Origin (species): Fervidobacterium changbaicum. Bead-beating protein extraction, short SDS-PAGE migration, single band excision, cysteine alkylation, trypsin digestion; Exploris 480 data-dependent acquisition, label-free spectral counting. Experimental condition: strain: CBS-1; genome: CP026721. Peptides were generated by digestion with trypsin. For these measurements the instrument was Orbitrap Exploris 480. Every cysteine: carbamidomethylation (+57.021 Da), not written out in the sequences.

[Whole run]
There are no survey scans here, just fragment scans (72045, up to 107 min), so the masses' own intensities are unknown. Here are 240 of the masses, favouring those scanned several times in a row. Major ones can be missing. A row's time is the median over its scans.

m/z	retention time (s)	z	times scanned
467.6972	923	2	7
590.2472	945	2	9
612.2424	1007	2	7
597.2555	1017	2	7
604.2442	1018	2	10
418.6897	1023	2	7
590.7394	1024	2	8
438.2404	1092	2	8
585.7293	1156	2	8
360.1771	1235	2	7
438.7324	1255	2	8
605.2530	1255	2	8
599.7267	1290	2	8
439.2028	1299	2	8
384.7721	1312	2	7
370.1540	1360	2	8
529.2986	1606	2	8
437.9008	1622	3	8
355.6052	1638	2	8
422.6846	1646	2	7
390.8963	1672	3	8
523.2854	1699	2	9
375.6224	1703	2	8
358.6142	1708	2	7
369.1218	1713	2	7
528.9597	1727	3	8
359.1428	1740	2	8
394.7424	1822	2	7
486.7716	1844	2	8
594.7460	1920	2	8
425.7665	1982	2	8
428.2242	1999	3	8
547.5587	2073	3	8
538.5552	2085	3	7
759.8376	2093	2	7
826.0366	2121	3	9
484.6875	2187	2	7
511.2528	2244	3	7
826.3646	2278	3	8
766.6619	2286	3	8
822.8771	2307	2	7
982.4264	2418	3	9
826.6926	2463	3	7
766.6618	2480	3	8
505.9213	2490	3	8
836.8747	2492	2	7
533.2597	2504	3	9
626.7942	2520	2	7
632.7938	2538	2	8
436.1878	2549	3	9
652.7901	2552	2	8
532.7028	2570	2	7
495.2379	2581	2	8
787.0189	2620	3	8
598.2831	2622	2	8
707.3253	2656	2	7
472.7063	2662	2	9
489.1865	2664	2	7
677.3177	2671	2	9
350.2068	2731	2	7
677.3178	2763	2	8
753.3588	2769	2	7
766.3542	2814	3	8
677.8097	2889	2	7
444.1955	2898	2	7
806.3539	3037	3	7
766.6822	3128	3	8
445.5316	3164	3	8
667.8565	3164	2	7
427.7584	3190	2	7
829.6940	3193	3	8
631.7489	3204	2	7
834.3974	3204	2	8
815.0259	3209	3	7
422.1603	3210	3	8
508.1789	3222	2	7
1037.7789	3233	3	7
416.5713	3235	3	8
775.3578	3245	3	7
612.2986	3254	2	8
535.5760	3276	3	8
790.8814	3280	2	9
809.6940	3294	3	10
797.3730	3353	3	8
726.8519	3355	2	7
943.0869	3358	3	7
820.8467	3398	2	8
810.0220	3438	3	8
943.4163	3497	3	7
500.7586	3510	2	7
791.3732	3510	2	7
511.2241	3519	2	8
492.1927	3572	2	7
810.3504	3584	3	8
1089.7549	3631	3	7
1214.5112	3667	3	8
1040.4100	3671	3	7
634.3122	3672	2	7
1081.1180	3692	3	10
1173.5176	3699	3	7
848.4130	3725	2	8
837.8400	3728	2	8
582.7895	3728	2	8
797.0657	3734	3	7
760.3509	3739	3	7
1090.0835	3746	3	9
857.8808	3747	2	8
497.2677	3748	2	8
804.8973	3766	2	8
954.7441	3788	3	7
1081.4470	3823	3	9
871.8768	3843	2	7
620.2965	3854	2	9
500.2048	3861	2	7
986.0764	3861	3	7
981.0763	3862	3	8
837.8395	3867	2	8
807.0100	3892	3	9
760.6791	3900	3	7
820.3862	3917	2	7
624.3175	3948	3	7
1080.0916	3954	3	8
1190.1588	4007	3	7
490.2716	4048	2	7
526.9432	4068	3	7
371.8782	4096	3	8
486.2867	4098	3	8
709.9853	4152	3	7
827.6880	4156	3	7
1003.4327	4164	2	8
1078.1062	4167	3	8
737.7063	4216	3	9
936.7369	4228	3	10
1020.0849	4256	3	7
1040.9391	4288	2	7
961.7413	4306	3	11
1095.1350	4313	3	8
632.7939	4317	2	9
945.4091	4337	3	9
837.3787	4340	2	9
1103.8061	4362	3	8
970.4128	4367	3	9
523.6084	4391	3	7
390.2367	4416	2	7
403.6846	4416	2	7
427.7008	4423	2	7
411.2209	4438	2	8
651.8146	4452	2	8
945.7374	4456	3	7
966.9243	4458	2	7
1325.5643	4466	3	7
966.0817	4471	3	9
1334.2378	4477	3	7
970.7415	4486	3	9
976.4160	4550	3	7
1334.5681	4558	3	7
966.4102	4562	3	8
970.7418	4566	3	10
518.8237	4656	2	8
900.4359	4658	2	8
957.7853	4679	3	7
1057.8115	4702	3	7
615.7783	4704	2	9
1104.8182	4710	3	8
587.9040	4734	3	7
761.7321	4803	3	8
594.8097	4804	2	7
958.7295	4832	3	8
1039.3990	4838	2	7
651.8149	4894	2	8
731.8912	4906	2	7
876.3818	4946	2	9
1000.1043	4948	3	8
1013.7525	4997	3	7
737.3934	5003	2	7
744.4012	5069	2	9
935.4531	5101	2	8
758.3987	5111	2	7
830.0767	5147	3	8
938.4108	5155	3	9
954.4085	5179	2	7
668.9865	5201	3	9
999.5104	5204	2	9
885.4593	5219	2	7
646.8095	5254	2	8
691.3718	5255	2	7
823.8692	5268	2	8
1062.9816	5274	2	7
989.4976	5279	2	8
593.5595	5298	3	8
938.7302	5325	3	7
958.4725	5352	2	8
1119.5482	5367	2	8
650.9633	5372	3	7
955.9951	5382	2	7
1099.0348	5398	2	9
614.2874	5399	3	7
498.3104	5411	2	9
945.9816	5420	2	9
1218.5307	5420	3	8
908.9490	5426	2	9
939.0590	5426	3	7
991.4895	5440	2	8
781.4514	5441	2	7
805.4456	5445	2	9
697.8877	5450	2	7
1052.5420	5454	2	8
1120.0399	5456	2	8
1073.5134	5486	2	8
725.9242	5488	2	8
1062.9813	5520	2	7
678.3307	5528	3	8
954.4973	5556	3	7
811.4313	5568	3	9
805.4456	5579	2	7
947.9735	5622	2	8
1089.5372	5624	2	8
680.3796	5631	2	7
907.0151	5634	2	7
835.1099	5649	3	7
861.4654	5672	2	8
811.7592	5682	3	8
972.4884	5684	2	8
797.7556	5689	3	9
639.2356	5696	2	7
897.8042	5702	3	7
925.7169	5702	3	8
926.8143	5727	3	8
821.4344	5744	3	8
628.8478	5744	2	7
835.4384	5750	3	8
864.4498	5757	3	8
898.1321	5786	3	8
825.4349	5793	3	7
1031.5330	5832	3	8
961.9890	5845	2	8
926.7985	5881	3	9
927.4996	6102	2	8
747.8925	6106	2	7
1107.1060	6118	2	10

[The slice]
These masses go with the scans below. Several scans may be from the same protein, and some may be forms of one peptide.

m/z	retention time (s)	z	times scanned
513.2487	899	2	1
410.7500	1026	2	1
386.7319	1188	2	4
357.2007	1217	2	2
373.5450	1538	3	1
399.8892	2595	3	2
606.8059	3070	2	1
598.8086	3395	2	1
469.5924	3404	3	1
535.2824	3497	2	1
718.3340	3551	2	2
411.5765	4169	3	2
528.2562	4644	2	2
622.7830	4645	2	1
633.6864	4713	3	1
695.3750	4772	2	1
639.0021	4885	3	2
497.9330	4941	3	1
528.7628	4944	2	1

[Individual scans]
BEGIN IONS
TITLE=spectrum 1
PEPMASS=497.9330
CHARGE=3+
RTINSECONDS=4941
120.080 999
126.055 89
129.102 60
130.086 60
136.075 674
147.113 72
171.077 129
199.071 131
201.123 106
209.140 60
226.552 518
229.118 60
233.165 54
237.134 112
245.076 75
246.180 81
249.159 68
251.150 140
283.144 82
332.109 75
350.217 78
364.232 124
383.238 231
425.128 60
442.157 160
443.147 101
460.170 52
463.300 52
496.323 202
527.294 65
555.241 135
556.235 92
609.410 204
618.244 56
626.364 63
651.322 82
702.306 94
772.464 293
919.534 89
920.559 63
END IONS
Fragment assignments: y1 +K 147.113, y2 +V 246.180, y3 +H 383.238, y4 +L 496.323, y5 +L 609.410, y6 +Y 772.464, y7 +F 919.534, b4 460.170, y1-H2O 129.102, y1-NH3 130.086, b2-NH3 199.071, b4-H2O 442.157, b4-NH3 443.147, b5-H2O 555.241, b5-NH3 556.235, b6-H2O 702.306, int DL-CO 201.123, int HV-CO 209.140, int DL 229.118, int HV 237.134, int ED 245.076, int LH 251.150, int SED 332.109, int LHV 350.217, int LLH 364.232, int LLHV 463.300, int YLLH 527.294, imm(F) 120.080, imm(Y) 136.075
Candidate: QSEDLFYLLHVK
Estimated probability: 99%
Not ruled out: none in contention
From: Diguanylate cyclase (CBS1_09725, A0ABX5QU57)

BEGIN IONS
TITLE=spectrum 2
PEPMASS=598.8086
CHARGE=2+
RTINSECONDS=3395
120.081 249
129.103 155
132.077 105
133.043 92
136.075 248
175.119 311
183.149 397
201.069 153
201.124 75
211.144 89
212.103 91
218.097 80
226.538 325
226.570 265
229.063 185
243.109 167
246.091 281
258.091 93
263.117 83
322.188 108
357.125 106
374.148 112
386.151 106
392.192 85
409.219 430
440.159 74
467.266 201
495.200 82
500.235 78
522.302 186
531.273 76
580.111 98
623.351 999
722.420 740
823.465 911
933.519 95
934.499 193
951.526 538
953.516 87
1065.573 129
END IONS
Fragment assignments: y1 +R 175.119, y2 +F 322.188, y3 +S 409.219, y4 +I 522.302, y5 +T 623.351, y6 +V 722.420, y7 +T 823.465, y8 +Q 951.526, y9 +N 1065.573, b2 +MN 246.091, b3 +Q 374.148, y3-NH3 392.192, y8-H2O 933.519, y8-NH3 934.499, y8-H2O^2 467.266, b2-NH3 229.063, b3-NH3 357.125, a2 218.097, int TV 201.124, int NQ 243.109, imm(F) 120.081
Candidate: MNQTVTISFR
Estimated probability: 99%
Not ruled out: none in contention
From: ATP-binding protein (CBS1_04360, A0ABX5QRN0)

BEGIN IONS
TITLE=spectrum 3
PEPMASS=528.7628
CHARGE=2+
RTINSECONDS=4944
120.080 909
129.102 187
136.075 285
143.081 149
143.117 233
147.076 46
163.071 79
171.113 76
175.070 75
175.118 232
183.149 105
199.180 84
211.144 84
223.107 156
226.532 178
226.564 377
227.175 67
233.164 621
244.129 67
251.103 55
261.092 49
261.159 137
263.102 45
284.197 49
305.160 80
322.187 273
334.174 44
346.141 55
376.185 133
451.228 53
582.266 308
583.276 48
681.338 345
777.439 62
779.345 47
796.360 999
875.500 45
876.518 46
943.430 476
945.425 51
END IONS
Fragment assignments: y1 +R 175.118, y2 +F 322.187, y3 +E 451.228, y4 +M 582.266, y5 +V 681.338, y6 +D 796.360, y7 +F 943.430, b2 +IF 261.159, b3 +D 376.185, y2-NH3 305.160, y6-NH3 779.345, a2 233.164, int ME 261.092, int FD 263.102, int DVM 346.141, imm(F) 120.080
Candidate: IFDVMEFR
Estimated probability: 99%
Not ruled out: none in contention
From: ATP-binding protein (CBS1_04360, A0ABX5QRN0)

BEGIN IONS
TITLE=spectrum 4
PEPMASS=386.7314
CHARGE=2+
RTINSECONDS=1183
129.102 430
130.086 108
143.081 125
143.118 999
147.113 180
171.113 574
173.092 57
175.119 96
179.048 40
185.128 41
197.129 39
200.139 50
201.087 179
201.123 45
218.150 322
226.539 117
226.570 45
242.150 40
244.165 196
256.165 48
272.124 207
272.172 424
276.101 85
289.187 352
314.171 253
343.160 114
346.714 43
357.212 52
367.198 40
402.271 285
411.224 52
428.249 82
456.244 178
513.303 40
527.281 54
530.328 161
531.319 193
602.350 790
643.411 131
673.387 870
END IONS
Fragment assignments: y1 +K 147.113, y2 +A 218.150, y3 +A 289.187, y4 +L 402.271, y5 +E 531.319, y6 +A 602.350, y7 +A 673.387, b2 +VA 171.113, b3 +A 242.150, y1-H2O 129.102, y1-NH3 130.086, y2-H2O 200.139, y2-NH3 201.123, y5-H2O 513.303, a2 143.118, int AA 143.081, int AE-CO 173.092, int LA 185.128, int AE 201.087, int LAA 256.165, int AAE 272.124, int AEL 314.171
Candidate: VAAELAAK
Estimated probability: 99%
Not ruled out: none in contention
From: Large conductance mechanosensitive channel protein MscL (mscL, A0ABX5QT09)

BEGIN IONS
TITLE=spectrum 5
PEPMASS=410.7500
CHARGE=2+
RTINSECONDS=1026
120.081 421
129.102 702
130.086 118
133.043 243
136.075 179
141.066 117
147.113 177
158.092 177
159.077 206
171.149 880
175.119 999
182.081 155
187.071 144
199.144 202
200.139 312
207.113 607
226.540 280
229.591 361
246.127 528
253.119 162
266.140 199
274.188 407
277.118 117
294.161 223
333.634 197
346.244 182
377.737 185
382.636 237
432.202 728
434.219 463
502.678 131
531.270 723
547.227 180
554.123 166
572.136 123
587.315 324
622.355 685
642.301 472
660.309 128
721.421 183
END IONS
Fragment assignments: y1 +K 147.113, y3 +KA 346.244, y5 +EF 622.355, y6 +V 721.421, b2 +VV 199.144, y1-H2O 129.102, y1-NH3 130.086, y2-H2O 200.139, a2 171.149, imm(F) 120.081
Candidate: VVEFKAK
Estimated probability: 50%
Not ruled out: none in contention

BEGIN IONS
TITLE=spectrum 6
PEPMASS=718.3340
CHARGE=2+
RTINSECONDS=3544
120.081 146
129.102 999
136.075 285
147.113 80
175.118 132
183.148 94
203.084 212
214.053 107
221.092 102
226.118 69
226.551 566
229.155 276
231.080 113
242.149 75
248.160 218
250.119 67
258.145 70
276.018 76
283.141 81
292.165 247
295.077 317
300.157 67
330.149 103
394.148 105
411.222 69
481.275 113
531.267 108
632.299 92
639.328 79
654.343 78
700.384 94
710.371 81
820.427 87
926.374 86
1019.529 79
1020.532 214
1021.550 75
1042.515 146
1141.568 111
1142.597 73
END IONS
Fragment assignments: y2 +KT 248.160, y3 +Y 411.222, y5 +EV 639.328, y6 +A 710.371, b8 926.374, imm(F) 120.081, imm(Y) 136.075
Candidate: M(ox)MVNSFAEVYKT
Estimated probability: 45%
Not ruled out: MM(ox)VNSFAEVYKT - 30%
The site of the modification is ambiguous.

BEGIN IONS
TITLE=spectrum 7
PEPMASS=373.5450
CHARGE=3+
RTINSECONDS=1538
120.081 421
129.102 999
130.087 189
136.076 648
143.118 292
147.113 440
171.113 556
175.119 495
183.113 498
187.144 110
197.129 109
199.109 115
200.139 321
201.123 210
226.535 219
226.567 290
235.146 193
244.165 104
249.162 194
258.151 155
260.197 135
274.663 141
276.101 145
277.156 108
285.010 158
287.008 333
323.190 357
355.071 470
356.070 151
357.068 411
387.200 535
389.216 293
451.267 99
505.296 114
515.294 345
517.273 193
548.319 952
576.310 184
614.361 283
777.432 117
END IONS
Fragment assignments: y1 +R 175.119, y3 +PD 387.200, y4 +K 515.294, y4^2 258.151, y5 +V 614.361, y6 +Y 777.432, y6^2 389.216, a2 201.123, imm(Y) 136.076
Candidate: EVIYVKPDR
Estimated probability: 99%
Not ruled out: none in contention
From: CBS domain-containing protein (CBS1_01345, A0AAE5XAG2)

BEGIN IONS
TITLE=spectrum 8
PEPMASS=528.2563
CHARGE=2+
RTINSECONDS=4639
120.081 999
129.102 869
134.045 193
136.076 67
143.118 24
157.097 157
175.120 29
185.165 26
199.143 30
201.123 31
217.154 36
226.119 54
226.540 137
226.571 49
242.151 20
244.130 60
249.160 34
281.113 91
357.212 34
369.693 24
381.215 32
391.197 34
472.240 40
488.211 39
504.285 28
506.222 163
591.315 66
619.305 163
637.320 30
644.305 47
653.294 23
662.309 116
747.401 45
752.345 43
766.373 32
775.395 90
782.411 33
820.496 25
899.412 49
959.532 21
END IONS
Fragment assignments: y1 +D 134.045, y2 +F 281.113, y5 +KDI 637.320, y6 +D 752.345, y7 +F 899.412, b2 +GV 157.097, b6 662.309, b7 +I 775.395, y5-H2O 619.305, b6-H2O 644.305, a2 129.102, a7 747.401, int DK 244.130, int KDI 357.212, int FDK 391.197, int DKDI 472.240, int FDKD 506.222, imm(F) 120.081
Candidate: GVFDKDIFD
Estimated probability: 99%
Not ruled out: none in contention
From: ATP-binding protein (CBS1_04360, A0ABX5QRN0)

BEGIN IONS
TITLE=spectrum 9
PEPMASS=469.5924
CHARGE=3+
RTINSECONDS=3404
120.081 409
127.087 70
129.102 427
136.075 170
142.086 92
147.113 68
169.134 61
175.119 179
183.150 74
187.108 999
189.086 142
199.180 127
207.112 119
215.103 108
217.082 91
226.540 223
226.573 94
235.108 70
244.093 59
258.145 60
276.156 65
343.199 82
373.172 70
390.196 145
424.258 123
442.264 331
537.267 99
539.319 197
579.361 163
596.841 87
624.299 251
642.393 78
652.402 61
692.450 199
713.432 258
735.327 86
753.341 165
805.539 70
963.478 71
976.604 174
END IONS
Fragment assignments: y1 +R 175.119, y4 +YLK 579.361, y5 +L 692.450, y6 +L 805.539, y8 +GN 976.604, y10^2 +SE 596.841, b2 +DV 215.103, a2 187.108, int VSEG 373.172, imm(Y) 136.075
Candidate: DVSEGNLLYLKR
Estimated probability: 99%
Not ruled out: none in contention
From: ATP-binding protein (CBS1_04360, A0ABX5QRN0)
Likely co-fragmented peptide: DVKVPLESFNEK (3+, m/z 468.92): y1 147.113, y2 276.156, b3 343.199, y4 537.267, b5 539.319, y5 624.299, b6 652.402, y6 753.341, y8 963.478

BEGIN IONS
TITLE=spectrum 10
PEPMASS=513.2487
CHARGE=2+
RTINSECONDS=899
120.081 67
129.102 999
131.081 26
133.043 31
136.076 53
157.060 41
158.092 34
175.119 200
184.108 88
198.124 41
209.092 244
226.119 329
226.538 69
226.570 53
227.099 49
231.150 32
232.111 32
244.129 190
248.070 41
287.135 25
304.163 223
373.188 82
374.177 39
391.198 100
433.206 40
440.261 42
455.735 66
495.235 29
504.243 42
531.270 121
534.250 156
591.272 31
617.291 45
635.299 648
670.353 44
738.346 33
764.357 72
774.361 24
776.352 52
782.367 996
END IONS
Fragment assignments: y1 +R 175.119, y2 +E 304.163, y3 +E 433.206, y4 +T 534.250, y5 +T 635.299, y6 +F 782.367, y7^2 +K 455.735, b2 +DK 244.129, b3 +F 391.198, y1-NH3 158.092, y2-NH3 287.135, y5-H2O 617.291, y6-H2O 764.357, b2-H2O 226.119, b3-H2O 373.188, p-H2O^2 504.243, imm(F) 120.081
Candidate: DKFTTEER
Estimated probability: 99%
Not ruled out: none in contention
From: PTS fructose transporter subunit IIBC (CBS1_05285, A0ABX5QRU9)

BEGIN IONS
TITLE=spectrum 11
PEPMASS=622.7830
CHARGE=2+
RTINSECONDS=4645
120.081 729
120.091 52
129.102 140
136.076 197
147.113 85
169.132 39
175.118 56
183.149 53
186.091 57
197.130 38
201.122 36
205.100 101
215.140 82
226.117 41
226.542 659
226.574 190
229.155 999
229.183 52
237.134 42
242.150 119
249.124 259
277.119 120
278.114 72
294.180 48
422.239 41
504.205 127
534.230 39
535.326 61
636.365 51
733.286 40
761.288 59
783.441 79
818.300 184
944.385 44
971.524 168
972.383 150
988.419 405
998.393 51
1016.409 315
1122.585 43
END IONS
Fragment assignments: no ion series assigned
Candidate: no peptide assigned

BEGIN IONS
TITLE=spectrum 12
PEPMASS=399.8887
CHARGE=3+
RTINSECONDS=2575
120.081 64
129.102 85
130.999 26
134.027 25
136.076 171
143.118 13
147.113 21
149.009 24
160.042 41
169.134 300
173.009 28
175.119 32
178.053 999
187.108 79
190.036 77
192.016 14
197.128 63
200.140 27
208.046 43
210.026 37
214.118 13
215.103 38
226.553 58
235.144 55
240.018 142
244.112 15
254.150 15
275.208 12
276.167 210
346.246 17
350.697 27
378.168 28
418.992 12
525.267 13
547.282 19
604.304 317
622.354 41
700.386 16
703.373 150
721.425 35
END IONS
Fragment assignments: y1 +K 147.113, y2 +K 275.208, y3 +A 346.246, y5 +FE 622.354, y6 +V 721.425, b3 +YVD 378.168, y1-H2O 129.102, a2 235.144, imm(F) 120.081, imm(Y) 136.076
Candidate: YVDVVFEAKK
Estimated probability: 90%
Not ruled out: none in contention
From: PTS fructose transporter subunit IIBC (CBS1_05285, A0ABX5QRU9)

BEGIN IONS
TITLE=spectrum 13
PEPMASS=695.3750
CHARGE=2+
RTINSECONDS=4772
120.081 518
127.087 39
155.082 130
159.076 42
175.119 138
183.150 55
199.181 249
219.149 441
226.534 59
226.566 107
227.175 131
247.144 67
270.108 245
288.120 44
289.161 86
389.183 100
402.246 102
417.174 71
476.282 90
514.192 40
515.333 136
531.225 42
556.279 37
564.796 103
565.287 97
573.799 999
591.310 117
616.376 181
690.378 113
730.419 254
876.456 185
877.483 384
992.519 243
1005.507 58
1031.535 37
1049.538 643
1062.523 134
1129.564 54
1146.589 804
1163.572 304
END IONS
Fragment assignments: y1 +R 175.119, y4 +SIT 476.282, y5 +D 591.310, y6 +V 690.378, y7 +W 876.456, y8 +E 1005.507, y9 +G 1062.523, y10 +T 1163.572, b2 +LL 227.175, a2 199.181
Candidate: LLTGEWVDSITR
Estimated probability: 99%
Not ruled out: none in contention
From: Diguanylate cyclase (CBS1_09725, A0ABX5QU57)

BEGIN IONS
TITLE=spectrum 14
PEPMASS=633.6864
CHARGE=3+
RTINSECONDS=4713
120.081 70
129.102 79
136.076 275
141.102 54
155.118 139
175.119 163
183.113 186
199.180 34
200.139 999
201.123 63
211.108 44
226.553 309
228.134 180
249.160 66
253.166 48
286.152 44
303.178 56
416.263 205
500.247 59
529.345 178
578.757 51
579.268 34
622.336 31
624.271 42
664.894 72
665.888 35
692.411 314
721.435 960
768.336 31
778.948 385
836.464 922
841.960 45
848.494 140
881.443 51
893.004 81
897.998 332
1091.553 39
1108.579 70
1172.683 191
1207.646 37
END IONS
Fragment assignments: y1 +R 175.119, y2 +Q 303.178, y3 +I 416.263, y4 +I 529.345, y5 +Y 692.411, y7 +GV 848.494, y11 1172.683, y12^2 +R 664.894, y13^2 +I 721.435, y14^2 +D 778.948, y15^2 +D 836.464, y16^2 +L 893.004, b2 +NL 228.134, b8 881.443, b11 +GLG 1108.579, b12 +V 1207.646, y2-NH3 286.152, b2-NH3 211.108, b11-NH3 1091.553, a2 200.139, int DDIR 500.247, imm(Y) 136.076
Candidate: NLDDIRPGGLGVYIIQR
Estimated probability: 99%
Not ruled out: none in contention
From: ATP-binding protein (CBS1_04360, A0ABX5QRN0)

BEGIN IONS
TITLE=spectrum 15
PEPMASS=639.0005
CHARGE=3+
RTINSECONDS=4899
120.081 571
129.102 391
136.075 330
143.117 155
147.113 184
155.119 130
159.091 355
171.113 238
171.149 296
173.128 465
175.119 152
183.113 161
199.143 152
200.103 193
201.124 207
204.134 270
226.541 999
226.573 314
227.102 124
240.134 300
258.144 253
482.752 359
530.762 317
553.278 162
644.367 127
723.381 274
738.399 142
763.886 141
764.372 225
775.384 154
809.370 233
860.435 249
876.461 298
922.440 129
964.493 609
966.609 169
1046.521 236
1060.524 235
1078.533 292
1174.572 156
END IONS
Fragment assignments: y1 +K 147.113, y2 +G 204.134, y4 +YW 553.278, y6 +GI 723.381, y7 +H 860.435, y8 +W 1046.521, y9 +Q 1174.572, b2 +LG 171.113, b3 +S 258.144, y1-H2O 129.102, y12-H2O^2 763.886, y12-NH3^2 764.372, b3-H2O 240.134, a2 143.117, imm(Y) 136.075, imm(W) 159.091
Candidate: LGSIQEIQWHGIYWGK
Estimated probability: 99%
Not ruled out: none in contention
From: Large conductance mechanosensitive channel protein MscL (mscL, A0ABX5QT09)

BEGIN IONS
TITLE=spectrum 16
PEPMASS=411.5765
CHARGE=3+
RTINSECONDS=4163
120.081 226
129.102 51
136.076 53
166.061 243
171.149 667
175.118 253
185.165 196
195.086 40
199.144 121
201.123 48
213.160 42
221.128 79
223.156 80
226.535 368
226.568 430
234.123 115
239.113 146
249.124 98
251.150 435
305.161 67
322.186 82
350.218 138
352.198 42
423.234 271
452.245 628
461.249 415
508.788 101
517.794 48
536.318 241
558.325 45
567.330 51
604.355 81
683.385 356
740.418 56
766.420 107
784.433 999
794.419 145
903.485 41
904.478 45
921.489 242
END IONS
Fragment assignments: y1 +R 175.118, y2 +F 322.186, y3 +T 423.234, y4 +L 536.318, y5 +F 683.385, y6 +T 784.433, y7 +H 921.489, y7^2 461.249, y8^2 +I 517.794, y9^2 +V 567.330, b2 +VV 199.144, y2-NH3 305.161, y6-H2O 766.420, y7-H2O 903.485, y7-H2O^2 452.245, y8-H2O^2 508.788, y9-H2O^2 558.325, a2 171.149, int VI-CO 185.165, int VI 213.160, int TF-CO 221.128, int IH-CO 223.156, int HT 239.113, int TF 249.124, int IH 251.150, int VIH 350.218, int IHT 352.198, imm(F) 120.081
Candidate: VVIHTFLTFR
Estimated probability: 99%
Not ruled out: none in contention
From: ATP-binding protein (CBS1_04360, A0ABX5QRN0)

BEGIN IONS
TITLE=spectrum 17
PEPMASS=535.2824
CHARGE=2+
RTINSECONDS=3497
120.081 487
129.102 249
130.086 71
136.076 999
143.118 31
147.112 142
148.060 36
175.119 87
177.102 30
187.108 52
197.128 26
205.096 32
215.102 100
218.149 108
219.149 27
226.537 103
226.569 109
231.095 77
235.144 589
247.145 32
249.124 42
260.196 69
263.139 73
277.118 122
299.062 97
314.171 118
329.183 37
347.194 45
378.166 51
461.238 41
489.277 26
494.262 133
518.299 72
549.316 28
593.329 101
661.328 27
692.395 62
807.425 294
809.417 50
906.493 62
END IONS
Relative to scan 12, this peptide measures about 128.09 Da lighter. Recurring here: that scan's b3 and y1. Moved by the same mass: scan 12's y3 to 218.149 (y2 here), y5 to 494.262 (y4 here), y6 to 593.329 (y5 here).
Fragment assignments: y1 +K 147.112, y2 +A 218.149, y3 +E 347.194, y4 +F 494.262, y5 +V 593.329, y6 +V 692.395, y7 +D 807.425, y8 +V 906.493, b2 +YV 263.139, b3 +D 378.166, y1-H2O 129.102, y1-NH3 130.086, y3-H2O 329.183, a2 235.144, int VD-CO 187.108, int VD 215.102, int VF-CO 219.149, int VF 247.145, int FE-CO 249.124, int FE 277.118, int VDV 314.171, int DVVF 461.238, imm(F) 120.081, imm(Y) 136.076
Candidate: YVDVVFEAK
Estimated probability: 99%
Not ruled out: none in contention
From: PTS fructose transporter subunit IIBC (CBS1_05285, A0ABX5QRU9)

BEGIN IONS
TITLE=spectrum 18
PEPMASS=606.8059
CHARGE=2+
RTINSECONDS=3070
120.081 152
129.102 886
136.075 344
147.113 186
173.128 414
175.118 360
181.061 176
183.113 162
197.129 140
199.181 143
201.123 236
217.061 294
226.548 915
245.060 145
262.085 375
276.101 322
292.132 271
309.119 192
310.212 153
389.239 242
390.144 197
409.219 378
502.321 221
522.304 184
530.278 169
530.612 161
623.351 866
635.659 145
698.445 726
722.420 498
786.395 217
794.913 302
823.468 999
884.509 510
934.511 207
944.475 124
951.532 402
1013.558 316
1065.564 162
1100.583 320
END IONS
Against scan 2, the neutral mass is about 15.99 Da heavier. Recurring here: scan 2's y1, y3, y4, y5, y6, y7, y8 and y9. Moved by the same mass: that scan's b2 to 262.085, b3 to 390.144.
Fragment assignments: y1 +R 175.118, y3 +SF 409.219, y4 +I 522.304, y5 +T 623.351, y6 +V 722.420, y7 +T 823.468, y8 +Q 951.532, y9 +N 1065.564, b2 +M(ox)N 262.085, b3 +Q 390.144, b2-NH3 245.060, imm(F) 120.081
Candidate: M(ox)NQTVTISFR
Estimated probability: 99%
Not ruled out: none in contention
From: ATP-binding protein (CBS1_04360, A0ABX5QRN0)

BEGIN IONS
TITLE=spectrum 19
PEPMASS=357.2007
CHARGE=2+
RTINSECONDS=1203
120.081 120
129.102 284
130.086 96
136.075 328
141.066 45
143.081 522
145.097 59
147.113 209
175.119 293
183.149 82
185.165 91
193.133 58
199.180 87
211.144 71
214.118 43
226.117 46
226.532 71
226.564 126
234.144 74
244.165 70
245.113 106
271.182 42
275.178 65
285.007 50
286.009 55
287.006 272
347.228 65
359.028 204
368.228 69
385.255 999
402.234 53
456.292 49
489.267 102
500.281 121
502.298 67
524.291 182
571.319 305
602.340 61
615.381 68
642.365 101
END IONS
Fragment assignments: y1 +R 175.119, y3 +PL 385.255, y4 +D 500.281, y5 +A 571.319, b2 +AA 143.081, b3 +A 214.118, y3-NH3 368.228, int PL-CO 183.149, int PL 211.144
Candidate: AAADPLR
Estimated probability: 98%
Not ruled out: none in contention
From: PTS fructose transporter subunit IIBC (CBS1_05285, A0ABX5QRU9)

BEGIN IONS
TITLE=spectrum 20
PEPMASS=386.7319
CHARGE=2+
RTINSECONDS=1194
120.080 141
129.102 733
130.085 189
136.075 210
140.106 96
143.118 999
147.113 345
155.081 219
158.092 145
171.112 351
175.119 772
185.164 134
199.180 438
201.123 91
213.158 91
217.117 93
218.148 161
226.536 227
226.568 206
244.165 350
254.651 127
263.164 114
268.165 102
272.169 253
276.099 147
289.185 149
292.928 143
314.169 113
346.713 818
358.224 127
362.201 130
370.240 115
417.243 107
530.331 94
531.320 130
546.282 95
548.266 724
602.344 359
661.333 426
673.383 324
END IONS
The same precursor as scan 4 and at about the same time. The peaks in common include that scan's b2, y1, y2, y3, y5, y6 and y7.
Fragment assignments: y1 +K 147.113, y2 +A 218.148, y3 +A 289.185, y5 +EL 531.320, y6 +A 602.344, y7 +A 673.383, b2 +VA 171.112, y1-H2O 129.102, y1-NH3 130.085, y2-NH3 201.123, a2 143.118, int AEL 314.169
Candidate: VAAELAAK
Estimated probability: 99%
Not ruled out: none in contention
From: Large conductance mechanosensitive channel protein MscL (mscL, A0ABX5QT09)

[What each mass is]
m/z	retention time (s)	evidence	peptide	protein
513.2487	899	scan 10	DKFTTEER	PTS fructose transporter subunit IIBC (A0ABX5QRU9)
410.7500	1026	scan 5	VVEFKAK (uncertain)	-
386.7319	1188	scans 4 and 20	VAAELAAK	mscL
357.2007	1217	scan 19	AAADPLR	PTS fructose transporter subunit IIBC (A0ABX5QRU9)
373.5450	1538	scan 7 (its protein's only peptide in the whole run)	EVIYVKPDR	CBS domain-containing protein (A0AAE5XAG2) (rests on one peptide)
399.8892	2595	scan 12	YVDVVFEAKK	PTS fructose transporter subunit IIBC (A0ABX5QRU9)
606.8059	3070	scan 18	M(ox)NQTVTISFR	ATP-binding protein (A0ABX5QRN0)
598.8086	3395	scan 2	MNQTVTISFR	ATP-binding protein (A0ABX5QRN0)
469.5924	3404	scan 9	DVSEGNLLYLKR	ATP-binding protein (A0ABX5QRN0)
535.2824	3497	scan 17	YVDVVFEAK	PTS fructose transporter subunit IIBC (A0ABX5QRU9)
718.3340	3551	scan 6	M(ox)MVNSFAEVYKT (only a guess)	-
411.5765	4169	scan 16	VVIHTFLTFR	ATP-binding protein (A0ABX5QRN0)
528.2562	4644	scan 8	GVFDKDIFD	ATP-binding protein (A0ABX5QRN0)
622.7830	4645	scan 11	not assigned	-
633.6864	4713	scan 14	NLDDIRPGGLGVYIIQR	ATP-binding protein (A0ABX5QRN0)
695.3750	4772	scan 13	LLTGEWVDSITR	Diguanylate cyclase (A0ABX5QU57)
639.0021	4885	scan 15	LGSIQEIQWHGIYWGK	mscL
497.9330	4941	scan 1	QSEDLFYLLHVK	Diguanylate cyclase (A0ABX5QU57)
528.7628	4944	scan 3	IFDVMEFR	ATP-binding protein (A0ABX5QRN0)

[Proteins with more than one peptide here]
- Scans 1 and 13: 2 peptides of Diguanylate cyclase (CBS1_09725, A0ABX5QU57). These scans cover residues 7-18 and 34-45 of its 143 residues.
- Scans 2, 3, 8, 9, 14, 16 and 18: 6 peptides of ATP-binding protein (CBS1_04360, A0ABX5QRN0). These scans cover residues 1-10, 21-39 and 95-131 of its 153 residues.
- Scans 4, 15 and 20: 2 peptides of Large conductance mechanosensitive channel protein MscL (mscL, A0ABX5QT09). These scans cover residues 56-71 and 102-109 of its 118 residues.
- Scans 10, 12, 17 and 19: 4 peptides of PTS fructose transporter subunit IIBC (CBS1_05285, A0ABX5QRU9). These scans cover residues 104-113, 349-356 and 378-384 of its 452 residues.